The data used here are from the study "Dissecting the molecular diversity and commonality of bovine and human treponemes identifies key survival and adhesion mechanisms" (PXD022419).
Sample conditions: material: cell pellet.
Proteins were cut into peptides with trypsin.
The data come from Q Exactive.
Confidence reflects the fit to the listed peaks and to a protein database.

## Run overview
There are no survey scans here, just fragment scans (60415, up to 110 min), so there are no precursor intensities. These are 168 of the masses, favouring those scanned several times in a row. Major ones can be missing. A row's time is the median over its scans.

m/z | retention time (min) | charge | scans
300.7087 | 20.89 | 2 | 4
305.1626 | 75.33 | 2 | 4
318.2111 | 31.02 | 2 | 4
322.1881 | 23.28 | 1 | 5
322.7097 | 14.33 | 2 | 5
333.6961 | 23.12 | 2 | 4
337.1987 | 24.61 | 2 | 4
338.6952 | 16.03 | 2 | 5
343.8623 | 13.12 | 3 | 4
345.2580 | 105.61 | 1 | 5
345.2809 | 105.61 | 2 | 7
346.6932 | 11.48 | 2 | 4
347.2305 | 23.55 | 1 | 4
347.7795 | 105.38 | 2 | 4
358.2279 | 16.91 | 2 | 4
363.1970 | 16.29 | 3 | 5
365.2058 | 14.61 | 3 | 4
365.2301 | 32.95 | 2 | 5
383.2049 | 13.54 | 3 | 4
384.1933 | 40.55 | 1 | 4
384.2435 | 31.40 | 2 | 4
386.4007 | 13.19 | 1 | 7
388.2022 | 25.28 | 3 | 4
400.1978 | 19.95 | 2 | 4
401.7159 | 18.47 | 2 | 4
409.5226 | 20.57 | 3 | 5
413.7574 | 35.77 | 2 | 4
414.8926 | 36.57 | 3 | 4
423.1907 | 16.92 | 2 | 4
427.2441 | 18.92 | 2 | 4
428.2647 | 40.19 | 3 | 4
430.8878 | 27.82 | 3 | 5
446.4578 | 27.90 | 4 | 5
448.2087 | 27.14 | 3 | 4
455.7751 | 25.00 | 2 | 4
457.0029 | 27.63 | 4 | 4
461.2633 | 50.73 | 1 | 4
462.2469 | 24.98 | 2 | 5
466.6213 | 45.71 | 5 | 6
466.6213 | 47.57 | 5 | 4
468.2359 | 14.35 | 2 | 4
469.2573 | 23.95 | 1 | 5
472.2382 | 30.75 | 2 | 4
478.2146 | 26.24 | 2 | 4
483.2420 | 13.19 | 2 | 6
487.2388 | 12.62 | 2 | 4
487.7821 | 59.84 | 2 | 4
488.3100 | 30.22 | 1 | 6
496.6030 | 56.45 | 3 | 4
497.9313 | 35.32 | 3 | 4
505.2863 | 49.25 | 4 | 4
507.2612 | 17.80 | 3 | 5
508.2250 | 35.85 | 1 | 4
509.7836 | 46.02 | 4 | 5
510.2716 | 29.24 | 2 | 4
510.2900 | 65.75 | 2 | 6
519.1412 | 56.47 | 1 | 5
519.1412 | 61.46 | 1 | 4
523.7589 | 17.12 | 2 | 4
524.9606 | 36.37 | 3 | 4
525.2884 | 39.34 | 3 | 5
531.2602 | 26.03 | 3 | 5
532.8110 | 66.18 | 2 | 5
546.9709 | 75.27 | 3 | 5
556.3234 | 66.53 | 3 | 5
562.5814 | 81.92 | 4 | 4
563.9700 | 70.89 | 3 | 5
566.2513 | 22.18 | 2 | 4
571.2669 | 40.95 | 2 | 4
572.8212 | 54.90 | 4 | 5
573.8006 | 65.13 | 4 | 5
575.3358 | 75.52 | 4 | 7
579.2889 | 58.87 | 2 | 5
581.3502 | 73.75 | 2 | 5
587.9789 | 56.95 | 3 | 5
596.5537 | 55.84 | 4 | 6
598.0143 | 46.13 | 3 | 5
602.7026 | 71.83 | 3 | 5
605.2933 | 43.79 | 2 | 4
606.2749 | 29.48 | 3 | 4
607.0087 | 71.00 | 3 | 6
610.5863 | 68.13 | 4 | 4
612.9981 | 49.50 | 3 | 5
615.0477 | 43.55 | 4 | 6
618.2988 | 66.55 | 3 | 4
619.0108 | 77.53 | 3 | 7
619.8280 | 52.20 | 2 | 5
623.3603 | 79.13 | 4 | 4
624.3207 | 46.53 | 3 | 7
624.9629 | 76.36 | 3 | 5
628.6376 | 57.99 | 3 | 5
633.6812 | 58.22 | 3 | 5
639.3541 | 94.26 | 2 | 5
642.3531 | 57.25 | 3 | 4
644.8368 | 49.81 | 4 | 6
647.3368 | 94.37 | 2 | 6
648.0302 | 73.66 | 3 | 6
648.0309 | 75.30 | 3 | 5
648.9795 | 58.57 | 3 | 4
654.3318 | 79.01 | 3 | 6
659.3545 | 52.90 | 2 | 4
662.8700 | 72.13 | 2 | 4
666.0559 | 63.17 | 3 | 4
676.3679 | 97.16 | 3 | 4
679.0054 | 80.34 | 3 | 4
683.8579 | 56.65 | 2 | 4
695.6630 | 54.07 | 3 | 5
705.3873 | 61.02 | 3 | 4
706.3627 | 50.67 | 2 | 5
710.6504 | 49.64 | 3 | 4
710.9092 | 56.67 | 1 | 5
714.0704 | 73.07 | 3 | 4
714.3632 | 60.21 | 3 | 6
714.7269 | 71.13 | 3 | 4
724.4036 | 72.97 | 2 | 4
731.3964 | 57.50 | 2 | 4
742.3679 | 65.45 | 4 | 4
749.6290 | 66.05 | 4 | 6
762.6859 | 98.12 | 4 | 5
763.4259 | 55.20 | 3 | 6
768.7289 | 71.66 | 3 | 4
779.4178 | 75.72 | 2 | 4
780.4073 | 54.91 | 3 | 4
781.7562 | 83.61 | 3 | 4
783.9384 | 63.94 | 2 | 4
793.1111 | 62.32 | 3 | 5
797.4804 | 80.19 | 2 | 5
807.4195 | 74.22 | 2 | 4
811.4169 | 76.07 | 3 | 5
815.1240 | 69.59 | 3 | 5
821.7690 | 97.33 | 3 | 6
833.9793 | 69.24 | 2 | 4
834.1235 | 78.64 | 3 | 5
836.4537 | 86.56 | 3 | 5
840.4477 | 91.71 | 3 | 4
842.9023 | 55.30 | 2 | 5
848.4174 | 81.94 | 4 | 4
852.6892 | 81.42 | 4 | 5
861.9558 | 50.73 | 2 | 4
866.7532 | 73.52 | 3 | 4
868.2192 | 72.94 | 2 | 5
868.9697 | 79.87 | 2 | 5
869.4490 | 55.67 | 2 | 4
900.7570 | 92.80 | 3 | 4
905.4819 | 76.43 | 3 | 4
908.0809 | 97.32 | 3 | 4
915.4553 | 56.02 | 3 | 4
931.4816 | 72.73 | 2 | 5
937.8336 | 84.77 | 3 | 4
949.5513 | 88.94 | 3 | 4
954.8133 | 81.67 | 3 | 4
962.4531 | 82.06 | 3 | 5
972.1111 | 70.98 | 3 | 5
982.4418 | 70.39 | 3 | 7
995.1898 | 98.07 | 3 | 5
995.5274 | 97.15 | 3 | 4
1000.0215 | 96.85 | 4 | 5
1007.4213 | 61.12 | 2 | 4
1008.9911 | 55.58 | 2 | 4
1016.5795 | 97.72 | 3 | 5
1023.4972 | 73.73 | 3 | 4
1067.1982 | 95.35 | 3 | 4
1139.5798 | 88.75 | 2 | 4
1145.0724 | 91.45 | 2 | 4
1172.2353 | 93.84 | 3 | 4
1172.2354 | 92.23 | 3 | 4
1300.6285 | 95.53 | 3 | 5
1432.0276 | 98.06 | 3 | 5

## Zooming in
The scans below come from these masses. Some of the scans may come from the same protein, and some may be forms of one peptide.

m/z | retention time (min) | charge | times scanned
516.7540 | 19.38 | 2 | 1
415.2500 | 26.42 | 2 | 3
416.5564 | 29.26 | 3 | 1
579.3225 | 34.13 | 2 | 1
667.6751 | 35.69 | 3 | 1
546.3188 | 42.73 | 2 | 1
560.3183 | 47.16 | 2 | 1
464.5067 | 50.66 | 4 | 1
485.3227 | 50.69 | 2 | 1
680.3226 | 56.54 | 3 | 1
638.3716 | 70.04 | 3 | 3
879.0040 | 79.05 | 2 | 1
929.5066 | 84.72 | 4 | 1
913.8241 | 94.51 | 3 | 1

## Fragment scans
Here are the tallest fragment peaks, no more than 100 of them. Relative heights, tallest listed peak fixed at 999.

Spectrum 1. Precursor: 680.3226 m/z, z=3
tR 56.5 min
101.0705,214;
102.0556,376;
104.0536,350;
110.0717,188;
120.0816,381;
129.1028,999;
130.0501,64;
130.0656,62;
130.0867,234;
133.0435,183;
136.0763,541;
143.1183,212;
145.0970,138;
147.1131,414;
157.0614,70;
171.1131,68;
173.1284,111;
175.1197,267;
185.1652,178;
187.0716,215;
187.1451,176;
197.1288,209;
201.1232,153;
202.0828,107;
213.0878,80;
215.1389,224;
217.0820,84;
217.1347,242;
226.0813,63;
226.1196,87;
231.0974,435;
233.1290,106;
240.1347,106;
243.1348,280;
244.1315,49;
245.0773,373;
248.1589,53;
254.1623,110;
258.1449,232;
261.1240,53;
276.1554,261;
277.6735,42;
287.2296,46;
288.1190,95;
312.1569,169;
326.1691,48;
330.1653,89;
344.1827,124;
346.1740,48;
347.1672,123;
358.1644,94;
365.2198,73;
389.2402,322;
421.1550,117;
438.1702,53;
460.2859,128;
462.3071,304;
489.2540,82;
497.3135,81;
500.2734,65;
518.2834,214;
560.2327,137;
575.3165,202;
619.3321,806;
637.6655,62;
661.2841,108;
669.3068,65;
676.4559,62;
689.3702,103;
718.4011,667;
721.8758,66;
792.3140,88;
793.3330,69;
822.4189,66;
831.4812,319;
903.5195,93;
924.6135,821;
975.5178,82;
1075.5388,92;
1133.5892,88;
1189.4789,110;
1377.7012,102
Annotation: 129.1028 y1-H2O | 619.3321 y5 | 718.4011 y6 | 147.1131 y1 | 102.0556 imm(E) | 104.0536 imm(M) | 389.2402 y3 | 831.4812 y7 | 276.1554 y2 | 130.0867 y1-NH3 | 258.1449 y2-H2O | 518.2834 y4 | 312.1569 internal-VTE-H2O | 560.2327 b5 | 344.1827 internal-TEL | 661.2841 b6 | 202.0828 b2 | 288.1190 internal-TAD | 358.1644 internal-DEL | 330.1653 internal-VTE | 792.3140 b7 | 500.2734 y4-H2O | 326.1691 internal-TEL-H2O
Suggested sequence: NSDKDTMTADELVTELEK
Conf.: secure
Alternative assignments: none found
Protein: RND family transporter (FUT82_07075, A0A0B7GWM8, Treponema phagedenis)

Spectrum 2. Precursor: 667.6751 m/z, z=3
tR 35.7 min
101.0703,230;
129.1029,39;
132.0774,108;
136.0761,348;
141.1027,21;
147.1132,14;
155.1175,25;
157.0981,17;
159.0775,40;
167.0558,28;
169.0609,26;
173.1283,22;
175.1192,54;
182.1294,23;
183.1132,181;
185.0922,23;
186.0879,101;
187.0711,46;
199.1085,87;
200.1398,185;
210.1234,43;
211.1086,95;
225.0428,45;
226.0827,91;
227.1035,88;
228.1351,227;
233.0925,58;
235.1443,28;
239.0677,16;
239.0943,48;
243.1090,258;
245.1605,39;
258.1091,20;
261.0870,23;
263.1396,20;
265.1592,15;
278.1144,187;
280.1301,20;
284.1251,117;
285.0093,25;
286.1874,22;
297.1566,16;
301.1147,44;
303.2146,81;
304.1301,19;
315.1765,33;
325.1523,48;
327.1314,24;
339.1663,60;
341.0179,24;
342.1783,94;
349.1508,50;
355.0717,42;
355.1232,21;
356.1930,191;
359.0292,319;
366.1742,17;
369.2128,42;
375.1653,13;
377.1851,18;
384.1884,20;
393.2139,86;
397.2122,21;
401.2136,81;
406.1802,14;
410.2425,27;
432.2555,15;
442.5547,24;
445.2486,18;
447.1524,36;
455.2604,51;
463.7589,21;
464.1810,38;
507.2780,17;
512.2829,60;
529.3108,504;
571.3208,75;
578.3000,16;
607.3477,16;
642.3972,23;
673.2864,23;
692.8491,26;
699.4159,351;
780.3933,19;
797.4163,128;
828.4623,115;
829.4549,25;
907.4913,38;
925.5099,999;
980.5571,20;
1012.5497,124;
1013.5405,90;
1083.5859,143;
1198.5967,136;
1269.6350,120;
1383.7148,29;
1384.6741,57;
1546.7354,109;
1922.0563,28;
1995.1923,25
Annotation: 925.5099 y8 | 529.3108 y4 | 699.4159 y6 | 136.0761 imm(Y) | 243.1090 internal-NQ | 101.0703 imm(Q) | 228.1351 b2 | 356.1930 b3 | 278.1144 internal-YN | 200.1398 a2 | 1083.5859 y10 | 1198.5967 y11 | 1012.5497 y9 | 1269.6350 y12 | 284.1251 internal-PEG | 828.4623 y7 | 1546.7354 y14 | 186.0879 internal-NA | 211.1086 b2-NH3 | 342.1783 internal-NQV | 227.1035 internal-PE | 199.1085 internal-PE-CO | 303.2146 y2 | 339.1663 b3-NH3 | 512.2829 y4-NH3 | 455.2604 b4 | 349.1508 internal-YNA | 187.0711 internal-AD | 301.1147 internal-NAD | 210.1234 b2-H2O | 159.0775 internal-AS | 129.1029 y1-H2O | 907.4913 y8-H2O | 464.1810 internal-YNAD | 235.1443 internal-VY-CO | 642.3972 y5 | 185.0922 internal-SP | 286.1874 y2-NH3 | 397.2122 internal-PEGL | 258.1091 internal-ADA | 263.1396 internal-VY | 377.1851 internal-VYN | 157.0981 internal-SP-CO | 432.2555 y3 | 265.1592 y4^2 | 147.1132 y1
Suggested sequence: INQVYNADASPEGLPERK
Conf.: secure
Alternative assignments: none found
Protein: RND family transporter (FUT82_07075, A0A0B7GWM8, Treponema phagedenis)

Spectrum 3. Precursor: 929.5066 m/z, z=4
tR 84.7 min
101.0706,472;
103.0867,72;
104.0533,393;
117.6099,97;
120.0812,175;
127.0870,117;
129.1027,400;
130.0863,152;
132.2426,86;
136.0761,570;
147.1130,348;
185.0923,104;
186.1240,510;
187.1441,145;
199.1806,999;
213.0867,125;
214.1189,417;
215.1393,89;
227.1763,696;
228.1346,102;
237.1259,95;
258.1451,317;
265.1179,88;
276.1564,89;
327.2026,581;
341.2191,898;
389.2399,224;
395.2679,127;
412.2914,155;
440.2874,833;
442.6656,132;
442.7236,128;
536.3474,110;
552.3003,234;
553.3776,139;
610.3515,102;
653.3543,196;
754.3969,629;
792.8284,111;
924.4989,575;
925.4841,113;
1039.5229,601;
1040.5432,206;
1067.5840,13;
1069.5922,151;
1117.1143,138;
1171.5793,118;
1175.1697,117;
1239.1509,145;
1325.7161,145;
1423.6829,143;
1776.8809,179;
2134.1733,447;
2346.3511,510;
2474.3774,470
Annotation: 199.1806 a2 | 341.2191 b3 | 440.2874 b4 | 227.1763 b2 | 754.3969 y6 | 1039.5229 y9 | 327.2026 internal-LNV | 924.4989 y8 | 136.0761 imm(Y) | 2346.3511 b21 | 186.1240 internal-NV-CO | 101.0706 imm(Q) | 2474.3774 b22 | 2134.1733 b19 | 214.1189 internal-NV | 129.1027 y1-H2O | 104.0533 imm(M) | 147.1130 y1 | 258.1451 y2-H2O | 552.3003 y4 | 389.2399 y3 | 653.3543 y5 | 1776.8809 y16-NH3 | 412.2914 a4 | 130.0863 y1-NH3 | 187.1441 internal-TI-CO | 553.3776 b5 | 1117.1143 b20^2 | 213.0867 internal-PD | 536.3474 b5-NH3 | 185.0923 internal-PD-CO | 228.1346 internal-LN | 237.1259 internal-TY-CO | 215.1393 internal-TI | 276.1564 y2 | 265.1179 internal-TY | 1067.5840 b19^2
Suggested sequence: LLNVLISTPDKDETILRPDVLQAMDGLTTYLEK
Conf.: secure
Alternative assignments: none found
Protein: RND family transporter (FUT82_07075, A0A0B7GWM8, Treponema phagedenis)

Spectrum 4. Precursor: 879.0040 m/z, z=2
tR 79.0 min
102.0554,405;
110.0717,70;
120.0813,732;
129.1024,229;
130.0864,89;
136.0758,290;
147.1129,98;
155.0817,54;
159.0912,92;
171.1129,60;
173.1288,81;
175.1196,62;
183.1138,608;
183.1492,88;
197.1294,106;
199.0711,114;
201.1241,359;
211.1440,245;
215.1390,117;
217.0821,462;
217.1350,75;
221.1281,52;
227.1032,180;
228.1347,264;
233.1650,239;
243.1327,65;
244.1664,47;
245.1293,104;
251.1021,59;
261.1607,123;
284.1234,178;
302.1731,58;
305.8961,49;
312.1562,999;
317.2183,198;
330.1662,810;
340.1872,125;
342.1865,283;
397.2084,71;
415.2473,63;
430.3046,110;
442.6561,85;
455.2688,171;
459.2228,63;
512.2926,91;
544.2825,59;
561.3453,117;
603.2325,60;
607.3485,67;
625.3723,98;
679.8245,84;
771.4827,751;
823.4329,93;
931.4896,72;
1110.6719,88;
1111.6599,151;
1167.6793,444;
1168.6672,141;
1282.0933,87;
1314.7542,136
Annotation: 312.1562 b3-H2O | 330.1662 b3 | 771.4827 y7 | 120.0813 imm(F) | 183.1138 b2-H2O | 217.0821 internal-SE | 1167.6793 y11 | 102.0554 imm(E) | 201.1241 b2 | 342.1865 internal-PIM | 211.1440 internal-LP | 233.1650 internal-IF-CO | 129.1024 y1-H2O | 317.2183 y3 | 227.1032 internal-PE | 284.1234 internal-GPE | 455.2688 internal-LPIM | 1314.7542 y12 | 340.1872 internal-PEL | 261.1607 internal-IF | 215.1390 internal-EI-CO | 561.3453 y5 | 199.0711 internal-SE-H2O | 430.3046 y4 | 625.3723 internal-PIMIGI | 147.1129 y1 | 512.2926 internal-PIMIG | 130.0864 y1-NH3 | 1110.6719 y10 | 183.1492 internal-LP-CO | 173.1288 a2 | 397.2084 internal-GPEL | 243.1327 internal-EI | 171.1129 internal-IG | 302.1731 a3 | 155.0817 internal-GP
Suggested sequence: ISEIFGPELPIMIGIK
Conf.: secure
Alternative assignments: none found
Protein: RND family transporter (FUT82_07075, A0A0B7GWM8, Treponema phagedenis)

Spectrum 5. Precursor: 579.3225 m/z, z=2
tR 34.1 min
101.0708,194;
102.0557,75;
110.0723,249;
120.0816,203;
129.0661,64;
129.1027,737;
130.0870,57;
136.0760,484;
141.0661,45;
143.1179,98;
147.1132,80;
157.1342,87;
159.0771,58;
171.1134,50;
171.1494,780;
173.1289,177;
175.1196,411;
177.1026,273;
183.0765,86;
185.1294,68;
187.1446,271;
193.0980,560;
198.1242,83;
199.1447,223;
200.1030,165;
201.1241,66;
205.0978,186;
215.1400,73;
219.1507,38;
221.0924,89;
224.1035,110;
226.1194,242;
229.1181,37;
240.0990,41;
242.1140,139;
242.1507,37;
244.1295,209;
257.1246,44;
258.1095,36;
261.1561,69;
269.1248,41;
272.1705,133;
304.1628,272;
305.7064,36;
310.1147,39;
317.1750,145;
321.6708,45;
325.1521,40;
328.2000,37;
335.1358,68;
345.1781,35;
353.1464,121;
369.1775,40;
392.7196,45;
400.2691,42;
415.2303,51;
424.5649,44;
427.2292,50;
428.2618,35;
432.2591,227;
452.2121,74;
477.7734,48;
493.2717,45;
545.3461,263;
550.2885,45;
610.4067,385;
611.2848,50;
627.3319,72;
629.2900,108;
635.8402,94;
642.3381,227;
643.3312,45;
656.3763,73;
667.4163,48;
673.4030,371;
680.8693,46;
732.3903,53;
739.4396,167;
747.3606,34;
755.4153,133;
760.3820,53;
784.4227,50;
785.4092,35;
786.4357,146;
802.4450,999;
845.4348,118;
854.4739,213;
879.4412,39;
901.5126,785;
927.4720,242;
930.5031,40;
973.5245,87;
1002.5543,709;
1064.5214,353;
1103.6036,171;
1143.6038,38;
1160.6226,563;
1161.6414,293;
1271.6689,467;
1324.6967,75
Annotation: 175.1196 y1 | 610.4067 y5 | 177.1026 a2 | 304.1628 b3 | 854.4739 y7 | 120.0816 imm(F) | 205.0978 b2 | 739.4396 y6 | 272.1705 y2 | 102.0557 imm(E) | 400.2691 y3 | 305.7064 y5^2
Suggested sequence: GFVDEPIKPR
Conf.: probable
Alternative assignments: none found
Protein: RND family transporter (FUT82_07075, A0A0B7GWM8, Treponema phagedenis)

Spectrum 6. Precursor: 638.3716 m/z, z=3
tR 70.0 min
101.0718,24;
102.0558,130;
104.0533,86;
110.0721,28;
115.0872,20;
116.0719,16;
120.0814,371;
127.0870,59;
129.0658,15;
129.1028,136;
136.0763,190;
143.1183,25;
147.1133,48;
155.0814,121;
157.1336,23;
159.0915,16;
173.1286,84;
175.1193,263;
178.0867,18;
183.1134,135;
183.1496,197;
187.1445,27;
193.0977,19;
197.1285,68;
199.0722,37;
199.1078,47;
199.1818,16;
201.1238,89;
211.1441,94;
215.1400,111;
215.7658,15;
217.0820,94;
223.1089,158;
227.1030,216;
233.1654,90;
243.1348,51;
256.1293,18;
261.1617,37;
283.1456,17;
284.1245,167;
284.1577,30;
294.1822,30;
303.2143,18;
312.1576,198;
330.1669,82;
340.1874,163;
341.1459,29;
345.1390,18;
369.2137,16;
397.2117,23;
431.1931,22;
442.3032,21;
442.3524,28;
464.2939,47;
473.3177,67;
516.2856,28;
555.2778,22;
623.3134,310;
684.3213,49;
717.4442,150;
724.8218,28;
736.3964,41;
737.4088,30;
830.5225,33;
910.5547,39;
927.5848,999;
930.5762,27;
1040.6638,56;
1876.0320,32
Relative to scan 4, this peptide measures about 156.10 Da heavier. Recurring here: scan 4's b2 and b3. Moved by the same mass: that scan's y1 to 303.2143 (y2 here), y3 to 473.3177 (y4 here), y5 to 717.4442 (y6 here), y7 to 927.5848 (y8 here).
Annotation: 927.5848 y8 | 120.0814 imm(F) | 175.1193 y1 | 227.1030 internal-PE | 312.1576 b3-H2O | 183.1496 internal-LP-CO | 284.1245 internal-GPE | 340.1874 internal-PEL | 717.4442 y6 | 183.1134 b2-H2O | 102.0558 imm(E) | 155.0814 internal-GP | 215.1400 internal-EI-CO | 217.0820 internal-SE | 211.1441 internal-LP | 233.1654 internal-IF-CO | 201.1238 b2 | 104.0533 imm(M) | 173.1286 a2 | 330.1669 b3 | 473.3177 y4 | 127.0870 internal-GP-CO | 1040.6638 y9 | 243.1348 internal-EI | 199.1078 internal-PE-CO | 464.2939 y8^2 | 910.5547 y8-NH3 | 261.1617 internal-IF | 199.0722 internal-SE-H2O | 830.5225 y7 | 397.2117 internal-GPEL | 431.1931 internal-FGPE | 303.2143 y2
Suggested sequence: ISEIFGPELPIMIGIKR
Conf.: secure
Alternative assignments: none found
Protein: RND family transporter (FUT82_07075, A0A0B7GWM8, Treponema phagedenis)

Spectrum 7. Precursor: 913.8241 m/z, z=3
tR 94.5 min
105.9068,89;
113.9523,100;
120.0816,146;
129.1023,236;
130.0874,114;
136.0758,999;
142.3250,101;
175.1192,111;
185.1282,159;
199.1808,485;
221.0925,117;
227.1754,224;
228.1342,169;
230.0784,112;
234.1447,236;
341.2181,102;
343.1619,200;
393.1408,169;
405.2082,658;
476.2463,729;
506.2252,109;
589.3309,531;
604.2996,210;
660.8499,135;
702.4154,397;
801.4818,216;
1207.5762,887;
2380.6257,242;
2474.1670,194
Annotation: 136.0758 imm(Y) | 1207.5762 b11 | 476.2463 y5 | 405.2082 y4 | 589.3309 y6 | 199.1808 internal-II-CO | 702.4154 y7 | 234.1447 y2 | 129.1023 y1-H2O | 227.1754 internal-II | 801.4818 y8 | 604.2996 b11^2 | 343.1619 internal-IND | 228.1342 internal-IN | 393.1408 internal-NDY | 185.1282 internal-AI | 221.0925 b2 | 130.0874 y1-NH3 | 230.0784 internal-ND | 506.2252 internal-INDY | 341.2181 internal-IIN
Suggested sequence: YGVSTEKELEAIINDYLVLLAGNSK
Conf.: probable
Alternative assignments: none found
Protein: RND family transporter (FUT82_07075, A0A0B7GWM8, Treponema phagedenis)

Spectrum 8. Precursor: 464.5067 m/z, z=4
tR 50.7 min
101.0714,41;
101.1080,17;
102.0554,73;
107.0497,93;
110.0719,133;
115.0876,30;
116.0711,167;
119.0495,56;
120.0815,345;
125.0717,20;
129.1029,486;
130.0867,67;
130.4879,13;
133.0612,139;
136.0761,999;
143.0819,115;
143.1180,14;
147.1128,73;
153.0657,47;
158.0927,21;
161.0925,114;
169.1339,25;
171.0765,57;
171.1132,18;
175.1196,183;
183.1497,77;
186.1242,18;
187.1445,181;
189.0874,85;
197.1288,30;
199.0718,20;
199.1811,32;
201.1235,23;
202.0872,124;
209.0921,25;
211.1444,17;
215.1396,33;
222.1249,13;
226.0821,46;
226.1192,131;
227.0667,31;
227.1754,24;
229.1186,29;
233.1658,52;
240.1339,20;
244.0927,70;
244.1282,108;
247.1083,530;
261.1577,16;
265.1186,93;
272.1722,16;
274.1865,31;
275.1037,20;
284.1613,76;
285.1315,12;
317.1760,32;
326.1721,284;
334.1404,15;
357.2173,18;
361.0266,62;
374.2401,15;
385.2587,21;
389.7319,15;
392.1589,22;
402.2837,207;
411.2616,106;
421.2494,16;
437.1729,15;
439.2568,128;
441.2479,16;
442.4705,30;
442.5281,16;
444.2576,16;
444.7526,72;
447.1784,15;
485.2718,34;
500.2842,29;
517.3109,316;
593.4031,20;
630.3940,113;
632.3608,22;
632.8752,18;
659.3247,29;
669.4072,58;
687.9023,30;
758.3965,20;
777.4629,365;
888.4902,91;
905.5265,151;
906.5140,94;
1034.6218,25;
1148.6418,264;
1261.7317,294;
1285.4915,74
Annotation: 136.0761 imm(Y) | 777.4629 y6 | 120.0815 imm(F) | 517.3109 y4 | 1261.7317 y10 | 1148.6418 y9 | 402.2837 y3 | 175.1196 y1 | 187.1445 internal-TI-CO | 905.5265 y7 | 161.0925 internal-ST-CO | 630.3940 y5 | 244.1282 internal-DK | 265.1186 a2 | 888.4902 y7-NH3 | 189.0874 internal-ST | 102.0554 a1 | 444.7526 y7-NH3^2 | 171.0765 internal-ST-H2O | 101.0714 imm(Q) | 485.2718 internal-LDKQ | 215.1396 internal-TI | 199.1811 internal-IL-CO | 274.1865 y2 | 687.9023 y11^2 | 197.1288 internal-TI-H2O | 500.2842 y4-NH3 | 229.1186 internal-LD | 227.1754 internal-IL | 201.1235 internal-LD-CO | 385.2587 y3-NH3 | 158.0927 y1-NH3 | 275.1037 b2-H2O | 357.2173 internal-LDK | 101.1080 imm(K) | 444.2576 y7-H2O^2 | 421.2494 y10^3
Suggested sequence: EYSTILDKQFLDKVR
Conf.: secure
Alternative assignments: none found
Protein: RND family transporter (FUT82_07075, A0A0B7GWM8, Treponema phagedenis)

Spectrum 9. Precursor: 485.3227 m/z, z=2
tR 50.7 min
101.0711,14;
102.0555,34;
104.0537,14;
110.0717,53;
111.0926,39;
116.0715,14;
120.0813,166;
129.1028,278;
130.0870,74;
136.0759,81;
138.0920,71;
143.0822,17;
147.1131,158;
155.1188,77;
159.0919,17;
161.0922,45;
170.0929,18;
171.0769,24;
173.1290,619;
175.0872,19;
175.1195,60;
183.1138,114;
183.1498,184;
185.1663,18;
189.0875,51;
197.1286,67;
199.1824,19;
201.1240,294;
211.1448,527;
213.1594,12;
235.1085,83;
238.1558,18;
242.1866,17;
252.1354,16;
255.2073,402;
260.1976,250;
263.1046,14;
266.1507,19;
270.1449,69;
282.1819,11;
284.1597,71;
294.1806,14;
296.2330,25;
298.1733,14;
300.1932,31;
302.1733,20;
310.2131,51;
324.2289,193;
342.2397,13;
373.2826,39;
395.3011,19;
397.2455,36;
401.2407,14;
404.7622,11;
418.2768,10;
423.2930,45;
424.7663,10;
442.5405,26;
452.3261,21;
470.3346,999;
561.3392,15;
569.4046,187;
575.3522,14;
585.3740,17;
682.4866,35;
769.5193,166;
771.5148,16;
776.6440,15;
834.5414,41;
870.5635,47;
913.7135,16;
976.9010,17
Annotation: 470.3346 y4 | 173.1290 a2 | 211.1448 internal-PL | 201.1240 b2 | 129.1028 y1-H2O | 260.1976 y2 | 324.2289 internal-PLI | 569.4046 y5 | 183.1498 internal-PL-CO | 769.5193 y7 | 147.1131 y1 | 183.1138 b2-H2O | 130.0870 y1-NH3 | 284.1597 internal-TSI-H2O | 270.1449 b3-H2O | 197.1286 internal-VP | 189.0875 internal-TS | 310.2131 internal-IVP | 870.5635 y8 | 161.0922 internal-TS-CO | 373.2826 y3 | 397.2455 internal-SIVP | 682.4866 y6 | 300.1932 internal-SIV | 171.0769 internal-TS-H2O | 452.3261 y4-H2O | 302.1733 internal-TSI | 185.1663 internal-IV-CO | 242.1866 y2-H2O | 401.2407 b4 | 213.1594 internal-IV | 282.1819 internal-SIV-H2O
Suggested sequence: VTSIVPLIK
Conf.: secure
Alternative assignments: none found
Protein: RND family transporter (FUT82_07075, A0A0B7GWM8, Treponema phagedenis)

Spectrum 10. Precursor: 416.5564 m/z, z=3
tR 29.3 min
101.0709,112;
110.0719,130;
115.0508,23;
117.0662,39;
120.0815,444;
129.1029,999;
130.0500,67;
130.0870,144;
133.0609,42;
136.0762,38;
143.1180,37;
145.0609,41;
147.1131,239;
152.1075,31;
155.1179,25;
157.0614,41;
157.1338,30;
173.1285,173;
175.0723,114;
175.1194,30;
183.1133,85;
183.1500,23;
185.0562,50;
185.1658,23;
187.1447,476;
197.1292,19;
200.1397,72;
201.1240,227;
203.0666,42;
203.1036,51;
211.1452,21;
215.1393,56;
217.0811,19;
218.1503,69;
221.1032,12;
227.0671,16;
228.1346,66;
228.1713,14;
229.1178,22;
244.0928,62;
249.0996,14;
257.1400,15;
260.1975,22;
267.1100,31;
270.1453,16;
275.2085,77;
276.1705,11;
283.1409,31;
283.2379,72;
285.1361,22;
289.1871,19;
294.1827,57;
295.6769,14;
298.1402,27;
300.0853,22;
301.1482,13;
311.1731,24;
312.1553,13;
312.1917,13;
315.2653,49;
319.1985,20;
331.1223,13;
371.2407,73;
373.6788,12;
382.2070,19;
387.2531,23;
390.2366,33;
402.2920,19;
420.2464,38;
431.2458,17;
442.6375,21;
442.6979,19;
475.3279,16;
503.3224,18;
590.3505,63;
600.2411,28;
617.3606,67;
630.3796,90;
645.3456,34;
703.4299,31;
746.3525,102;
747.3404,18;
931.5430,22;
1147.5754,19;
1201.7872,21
Annotation: 129.1029 y1-H2O | 147.1131 y1 | 130.0870 y1-NH3 | 175.0723 a2 | 101.0709 imm(Q) | 275.2085 y2 | 590.3505 y5 | 185.0562 b2-H2O | 203.0666 b2 | 703.4299 y6 | 300.0853 b3-H2O | 475.3279 y4 | 295.6769 y5^2
Suggested sequence: DSDQVLDTVKK
Conf.: probable
Alternative assignments: none found
Protein: RND family transporter (FUT82_07075, A0A0B7GWM8, Treponema phagedenis)
Probably co-isolated: TLNLTAAK (2+), giving 215.1393 b2 | 218.1503 y2 | 289.1871 y3 | 390.2366 y4 | 503.3224 y5 | 617.3606 y6

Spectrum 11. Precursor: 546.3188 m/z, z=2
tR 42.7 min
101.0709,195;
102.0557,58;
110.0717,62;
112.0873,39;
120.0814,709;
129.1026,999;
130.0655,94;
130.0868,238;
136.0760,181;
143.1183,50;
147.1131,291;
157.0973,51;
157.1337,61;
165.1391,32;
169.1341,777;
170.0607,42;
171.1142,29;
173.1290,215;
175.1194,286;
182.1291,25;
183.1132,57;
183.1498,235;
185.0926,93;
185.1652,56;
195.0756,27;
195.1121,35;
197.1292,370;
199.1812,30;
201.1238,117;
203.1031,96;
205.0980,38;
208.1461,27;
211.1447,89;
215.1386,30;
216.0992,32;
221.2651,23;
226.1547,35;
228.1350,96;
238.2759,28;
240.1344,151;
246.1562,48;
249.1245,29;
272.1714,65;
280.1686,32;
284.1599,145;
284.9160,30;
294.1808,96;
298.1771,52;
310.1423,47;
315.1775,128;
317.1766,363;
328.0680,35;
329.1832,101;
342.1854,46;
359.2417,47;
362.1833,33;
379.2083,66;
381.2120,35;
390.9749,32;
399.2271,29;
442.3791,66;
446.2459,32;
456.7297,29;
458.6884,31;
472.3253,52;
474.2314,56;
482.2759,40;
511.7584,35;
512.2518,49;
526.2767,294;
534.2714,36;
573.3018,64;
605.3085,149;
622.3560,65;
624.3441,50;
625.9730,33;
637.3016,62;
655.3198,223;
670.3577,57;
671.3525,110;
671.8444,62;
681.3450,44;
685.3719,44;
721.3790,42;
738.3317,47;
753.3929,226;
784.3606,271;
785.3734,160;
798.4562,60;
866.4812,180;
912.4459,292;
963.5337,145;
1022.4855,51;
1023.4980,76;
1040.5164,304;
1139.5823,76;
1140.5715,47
Annotation: 129.1026 y1-H2O | 120.0814 imm(F) | 147.1131 y1 | 130.0868 y1-NH3 | 753.3929 y6 | 101.0709 imm(Q) | 866.4812 y7 | 963.5337 y8 | 294.1808 y2 | 622.3560 y5 | 798.4562 b7 | 685.3719 b6 | 482.2759 y8^2 | 226.1547 b2 | 208.1461 b2-H2O
Suggested sequence: KPIMSQLFK
Conf.: secure
Alternative assignments: none found
Protein: RND family transporter (FUT82_07075, A0A0B7GWM8, Treponema phagedenis)
Probably co-isolated: VPVTTVQKEEFGFR (3+), giving 175.1194 y1 | 197.1292 b2 | 379.2083 y3 | 526.2767 y4 | 655.3198 y5 | 784.3606 y6 | 1040.5164 y8 | 1139.5823 y9

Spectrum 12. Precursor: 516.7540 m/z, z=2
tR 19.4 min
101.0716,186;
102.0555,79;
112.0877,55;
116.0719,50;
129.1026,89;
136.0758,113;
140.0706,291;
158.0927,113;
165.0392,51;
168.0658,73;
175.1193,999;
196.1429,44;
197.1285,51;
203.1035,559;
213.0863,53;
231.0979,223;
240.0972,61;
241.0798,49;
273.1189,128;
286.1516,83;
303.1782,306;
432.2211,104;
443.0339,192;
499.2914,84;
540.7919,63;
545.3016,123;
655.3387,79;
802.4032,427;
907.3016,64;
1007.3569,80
Annotation: 175.1193 y1 | 203.1035 a2 | 802.4032 y6 | 303.1782 y2 | 231.0979 b2 | 101.0716 imm(Q) | 545.3016 y4 | 158.0927 y1-NH3 | 432.2211 y3 | 286.1516 y2-NH3 | 102.0555 imm(E) | 112.0877 imm(R-NH3) | 213.0863 b2-H2O
Suggested sequence: TEEQLEQR
Conf.: secure
Alternative assignments: none found
Protein: RND family transporter (FUT82_07075, A0A0B7GWM8, Treponema phagedenis)

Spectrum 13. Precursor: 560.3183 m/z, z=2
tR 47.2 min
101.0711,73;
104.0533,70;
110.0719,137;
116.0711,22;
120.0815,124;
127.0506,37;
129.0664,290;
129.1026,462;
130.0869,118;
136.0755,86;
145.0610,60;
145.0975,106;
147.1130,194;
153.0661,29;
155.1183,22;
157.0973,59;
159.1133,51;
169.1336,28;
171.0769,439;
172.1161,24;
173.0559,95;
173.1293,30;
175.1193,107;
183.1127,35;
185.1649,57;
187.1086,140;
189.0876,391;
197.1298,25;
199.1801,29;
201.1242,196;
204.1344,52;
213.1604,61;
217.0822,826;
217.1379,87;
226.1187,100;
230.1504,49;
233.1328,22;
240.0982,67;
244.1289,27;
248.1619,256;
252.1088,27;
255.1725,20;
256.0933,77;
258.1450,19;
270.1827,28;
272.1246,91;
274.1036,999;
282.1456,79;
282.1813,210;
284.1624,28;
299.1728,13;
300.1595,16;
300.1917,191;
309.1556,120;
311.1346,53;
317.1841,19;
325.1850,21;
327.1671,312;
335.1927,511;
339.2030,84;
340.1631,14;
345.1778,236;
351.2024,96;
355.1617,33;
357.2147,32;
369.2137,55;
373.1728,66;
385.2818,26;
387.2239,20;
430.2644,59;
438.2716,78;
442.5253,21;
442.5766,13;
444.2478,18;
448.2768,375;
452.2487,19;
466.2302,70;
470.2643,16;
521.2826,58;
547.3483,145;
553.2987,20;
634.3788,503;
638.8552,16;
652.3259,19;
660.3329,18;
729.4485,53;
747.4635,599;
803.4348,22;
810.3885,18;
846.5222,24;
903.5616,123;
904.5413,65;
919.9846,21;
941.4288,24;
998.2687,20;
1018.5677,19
Annotation: 274.1036 b3 | 217.0822 b2 | 747.4635 y7 | 335.1927 y3 | 634.3788 y6 | 129.1026 y1-H2O | 189.0876 a2 | 448.2768 y4 | 248.1619 y2 | 345.1778 a4 | 282.1813 internal-VIS-H2O | 201.1242 internal-IS | 147.1130 y1 | 300.1917 internal-VIS | 547.3483 y5 | 187.1086 internal-SV | 130.0869 y1-NH3 | 173.0559 internal-DG | 272.1246 internal-DGV | 256.0933 b3-H2O | 373.1728 b4 | 213.1604 internal-VI | 145.0610 internal-DG-CO | 157.0973 internal-GV | 430.2644 y4-H2O | 185.1649 internal-VI-CO | 729.4485 y7-H2O | 159.1133 internal-SV-CO | 230.1504 y2-H2O | 183.1127 internal-IS-H2O | 355.1617 b4-H2O | 357.2147 internal-GVIS | 173.1293 internal-IS-CO | 270.1827 internal-GVI | 846.5222 y8 | 387.2239 internal-SVLS | 317.1841 y3-H2O
Suggested sequence: TDGVISVLSTK
Conf.: secure
Alternative assignments: none found
Protein: RND family transporter (FUT82_07075, A0A0B7GWM8, Treponema phagedenis)

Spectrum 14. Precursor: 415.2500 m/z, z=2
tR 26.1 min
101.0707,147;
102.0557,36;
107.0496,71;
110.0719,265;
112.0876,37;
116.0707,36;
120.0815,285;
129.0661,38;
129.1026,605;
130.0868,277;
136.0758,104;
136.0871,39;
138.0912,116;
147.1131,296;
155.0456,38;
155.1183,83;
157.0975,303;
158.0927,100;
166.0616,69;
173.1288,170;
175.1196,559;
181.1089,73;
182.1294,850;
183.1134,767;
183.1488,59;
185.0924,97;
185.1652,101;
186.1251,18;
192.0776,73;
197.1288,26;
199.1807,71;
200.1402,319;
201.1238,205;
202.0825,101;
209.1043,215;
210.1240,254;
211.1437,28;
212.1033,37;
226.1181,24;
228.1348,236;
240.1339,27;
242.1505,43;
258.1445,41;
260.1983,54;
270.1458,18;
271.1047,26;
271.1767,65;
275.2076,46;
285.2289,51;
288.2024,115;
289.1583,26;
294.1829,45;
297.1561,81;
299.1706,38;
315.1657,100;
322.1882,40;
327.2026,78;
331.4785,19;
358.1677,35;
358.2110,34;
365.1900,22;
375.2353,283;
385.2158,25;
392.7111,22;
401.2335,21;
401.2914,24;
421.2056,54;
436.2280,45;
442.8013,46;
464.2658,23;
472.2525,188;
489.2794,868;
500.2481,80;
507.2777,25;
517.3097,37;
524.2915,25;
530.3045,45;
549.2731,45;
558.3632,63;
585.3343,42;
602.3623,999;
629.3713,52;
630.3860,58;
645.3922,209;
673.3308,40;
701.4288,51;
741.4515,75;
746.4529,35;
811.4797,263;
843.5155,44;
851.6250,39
Annotation: 602.3623 y5 | 489.2794 y4 | 175.1196 y1 | 200.1402 a2 | 375.2353 y3 | 210.1240 b2-H2O | 228.1348 b2 | 472.2525 y4-NH3 | 101.0707 a1 | 288.2024 y2 | 158.0927 y1-NH3 | 315.1657 internal-INS | 297.1561 internal-INS-H2O | 327.2026 internal-VIN | 271.1767 y2-NH3 | 701.4288 y6 | 585.3343 y5-NH3 | 112.0876 imm(R-NH3) | 358.2110 y3-NH3 | 524.2915 b5-H2O
Suggested sequence: QVINSIR
Conf.: secure
Alternative assignments: none found
Protein: RND family transporter (FUT82_07075, A0A0B7GWM8, Treponema phagedenis)

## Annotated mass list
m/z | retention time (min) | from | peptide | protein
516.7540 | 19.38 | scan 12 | TEEQLEQR | RND family transporter (A0A0B7GWM8)
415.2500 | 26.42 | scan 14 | QVINSIR | RND family transporter (A0A0B7GWM8)
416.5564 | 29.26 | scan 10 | DSDQVLDTVKK | RND family transporter (A0A0B7GWM8)
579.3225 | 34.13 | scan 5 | GFVDEPIKPR | RND family transporter (A0A0B7GWM8)
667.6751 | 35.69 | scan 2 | INQVYNADASPEGLPERK | RND family transporter (A0A0B7GWM8)
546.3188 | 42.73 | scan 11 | KPIMSQLFK | RND family transporter (A0A0B7GWM8)
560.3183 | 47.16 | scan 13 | TDGVISVLSTK | RND family transporter (A0A0B7GWM8)
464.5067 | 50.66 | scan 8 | EYSTILDKQFLDKVR | RND family transporter (A0A0B7GWM8)
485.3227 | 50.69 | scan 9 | VTSIVPLIK | RND family transporter (A0A0B7GWM8)
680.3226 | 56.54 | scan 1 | NSDKDTMTADELVTELEK | RND family transporter (A0A0B7GWM8)
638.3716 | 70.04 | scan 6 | ISEIFGPELPIMIGIKR | RND family transporter (A0A0B7GWM8)
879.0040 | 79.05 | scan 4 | ISEIFGPELPIMIGIK | RND family transporter (A0A0B7GWM8)
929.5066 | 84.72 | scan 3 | LLNVLISTPDKDETILRPDVLQAMDGLTTYLEK | RND family transporter (A0A0B7GWM8)
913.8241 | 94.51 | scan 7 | YGVSTEKELEAIINDYLVLLAGNSK | RND family transporter (A0A0B7GWM8)

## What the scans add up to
- Scans 1, 2, 3, 4, 5, 6, 7, 8, 9, 10, 11, 12, 13 and 14: 14 peptides of RND family transporter (FUT82_07075, A0A0B7GWM8, Treponema phagedenis). These scans cover residues 71-102, 116-126, 332-338, 399-407, 412-419, 491-523, 531-539, 541-558, 620-637, 656-690 and 705-715 of its 934 residues.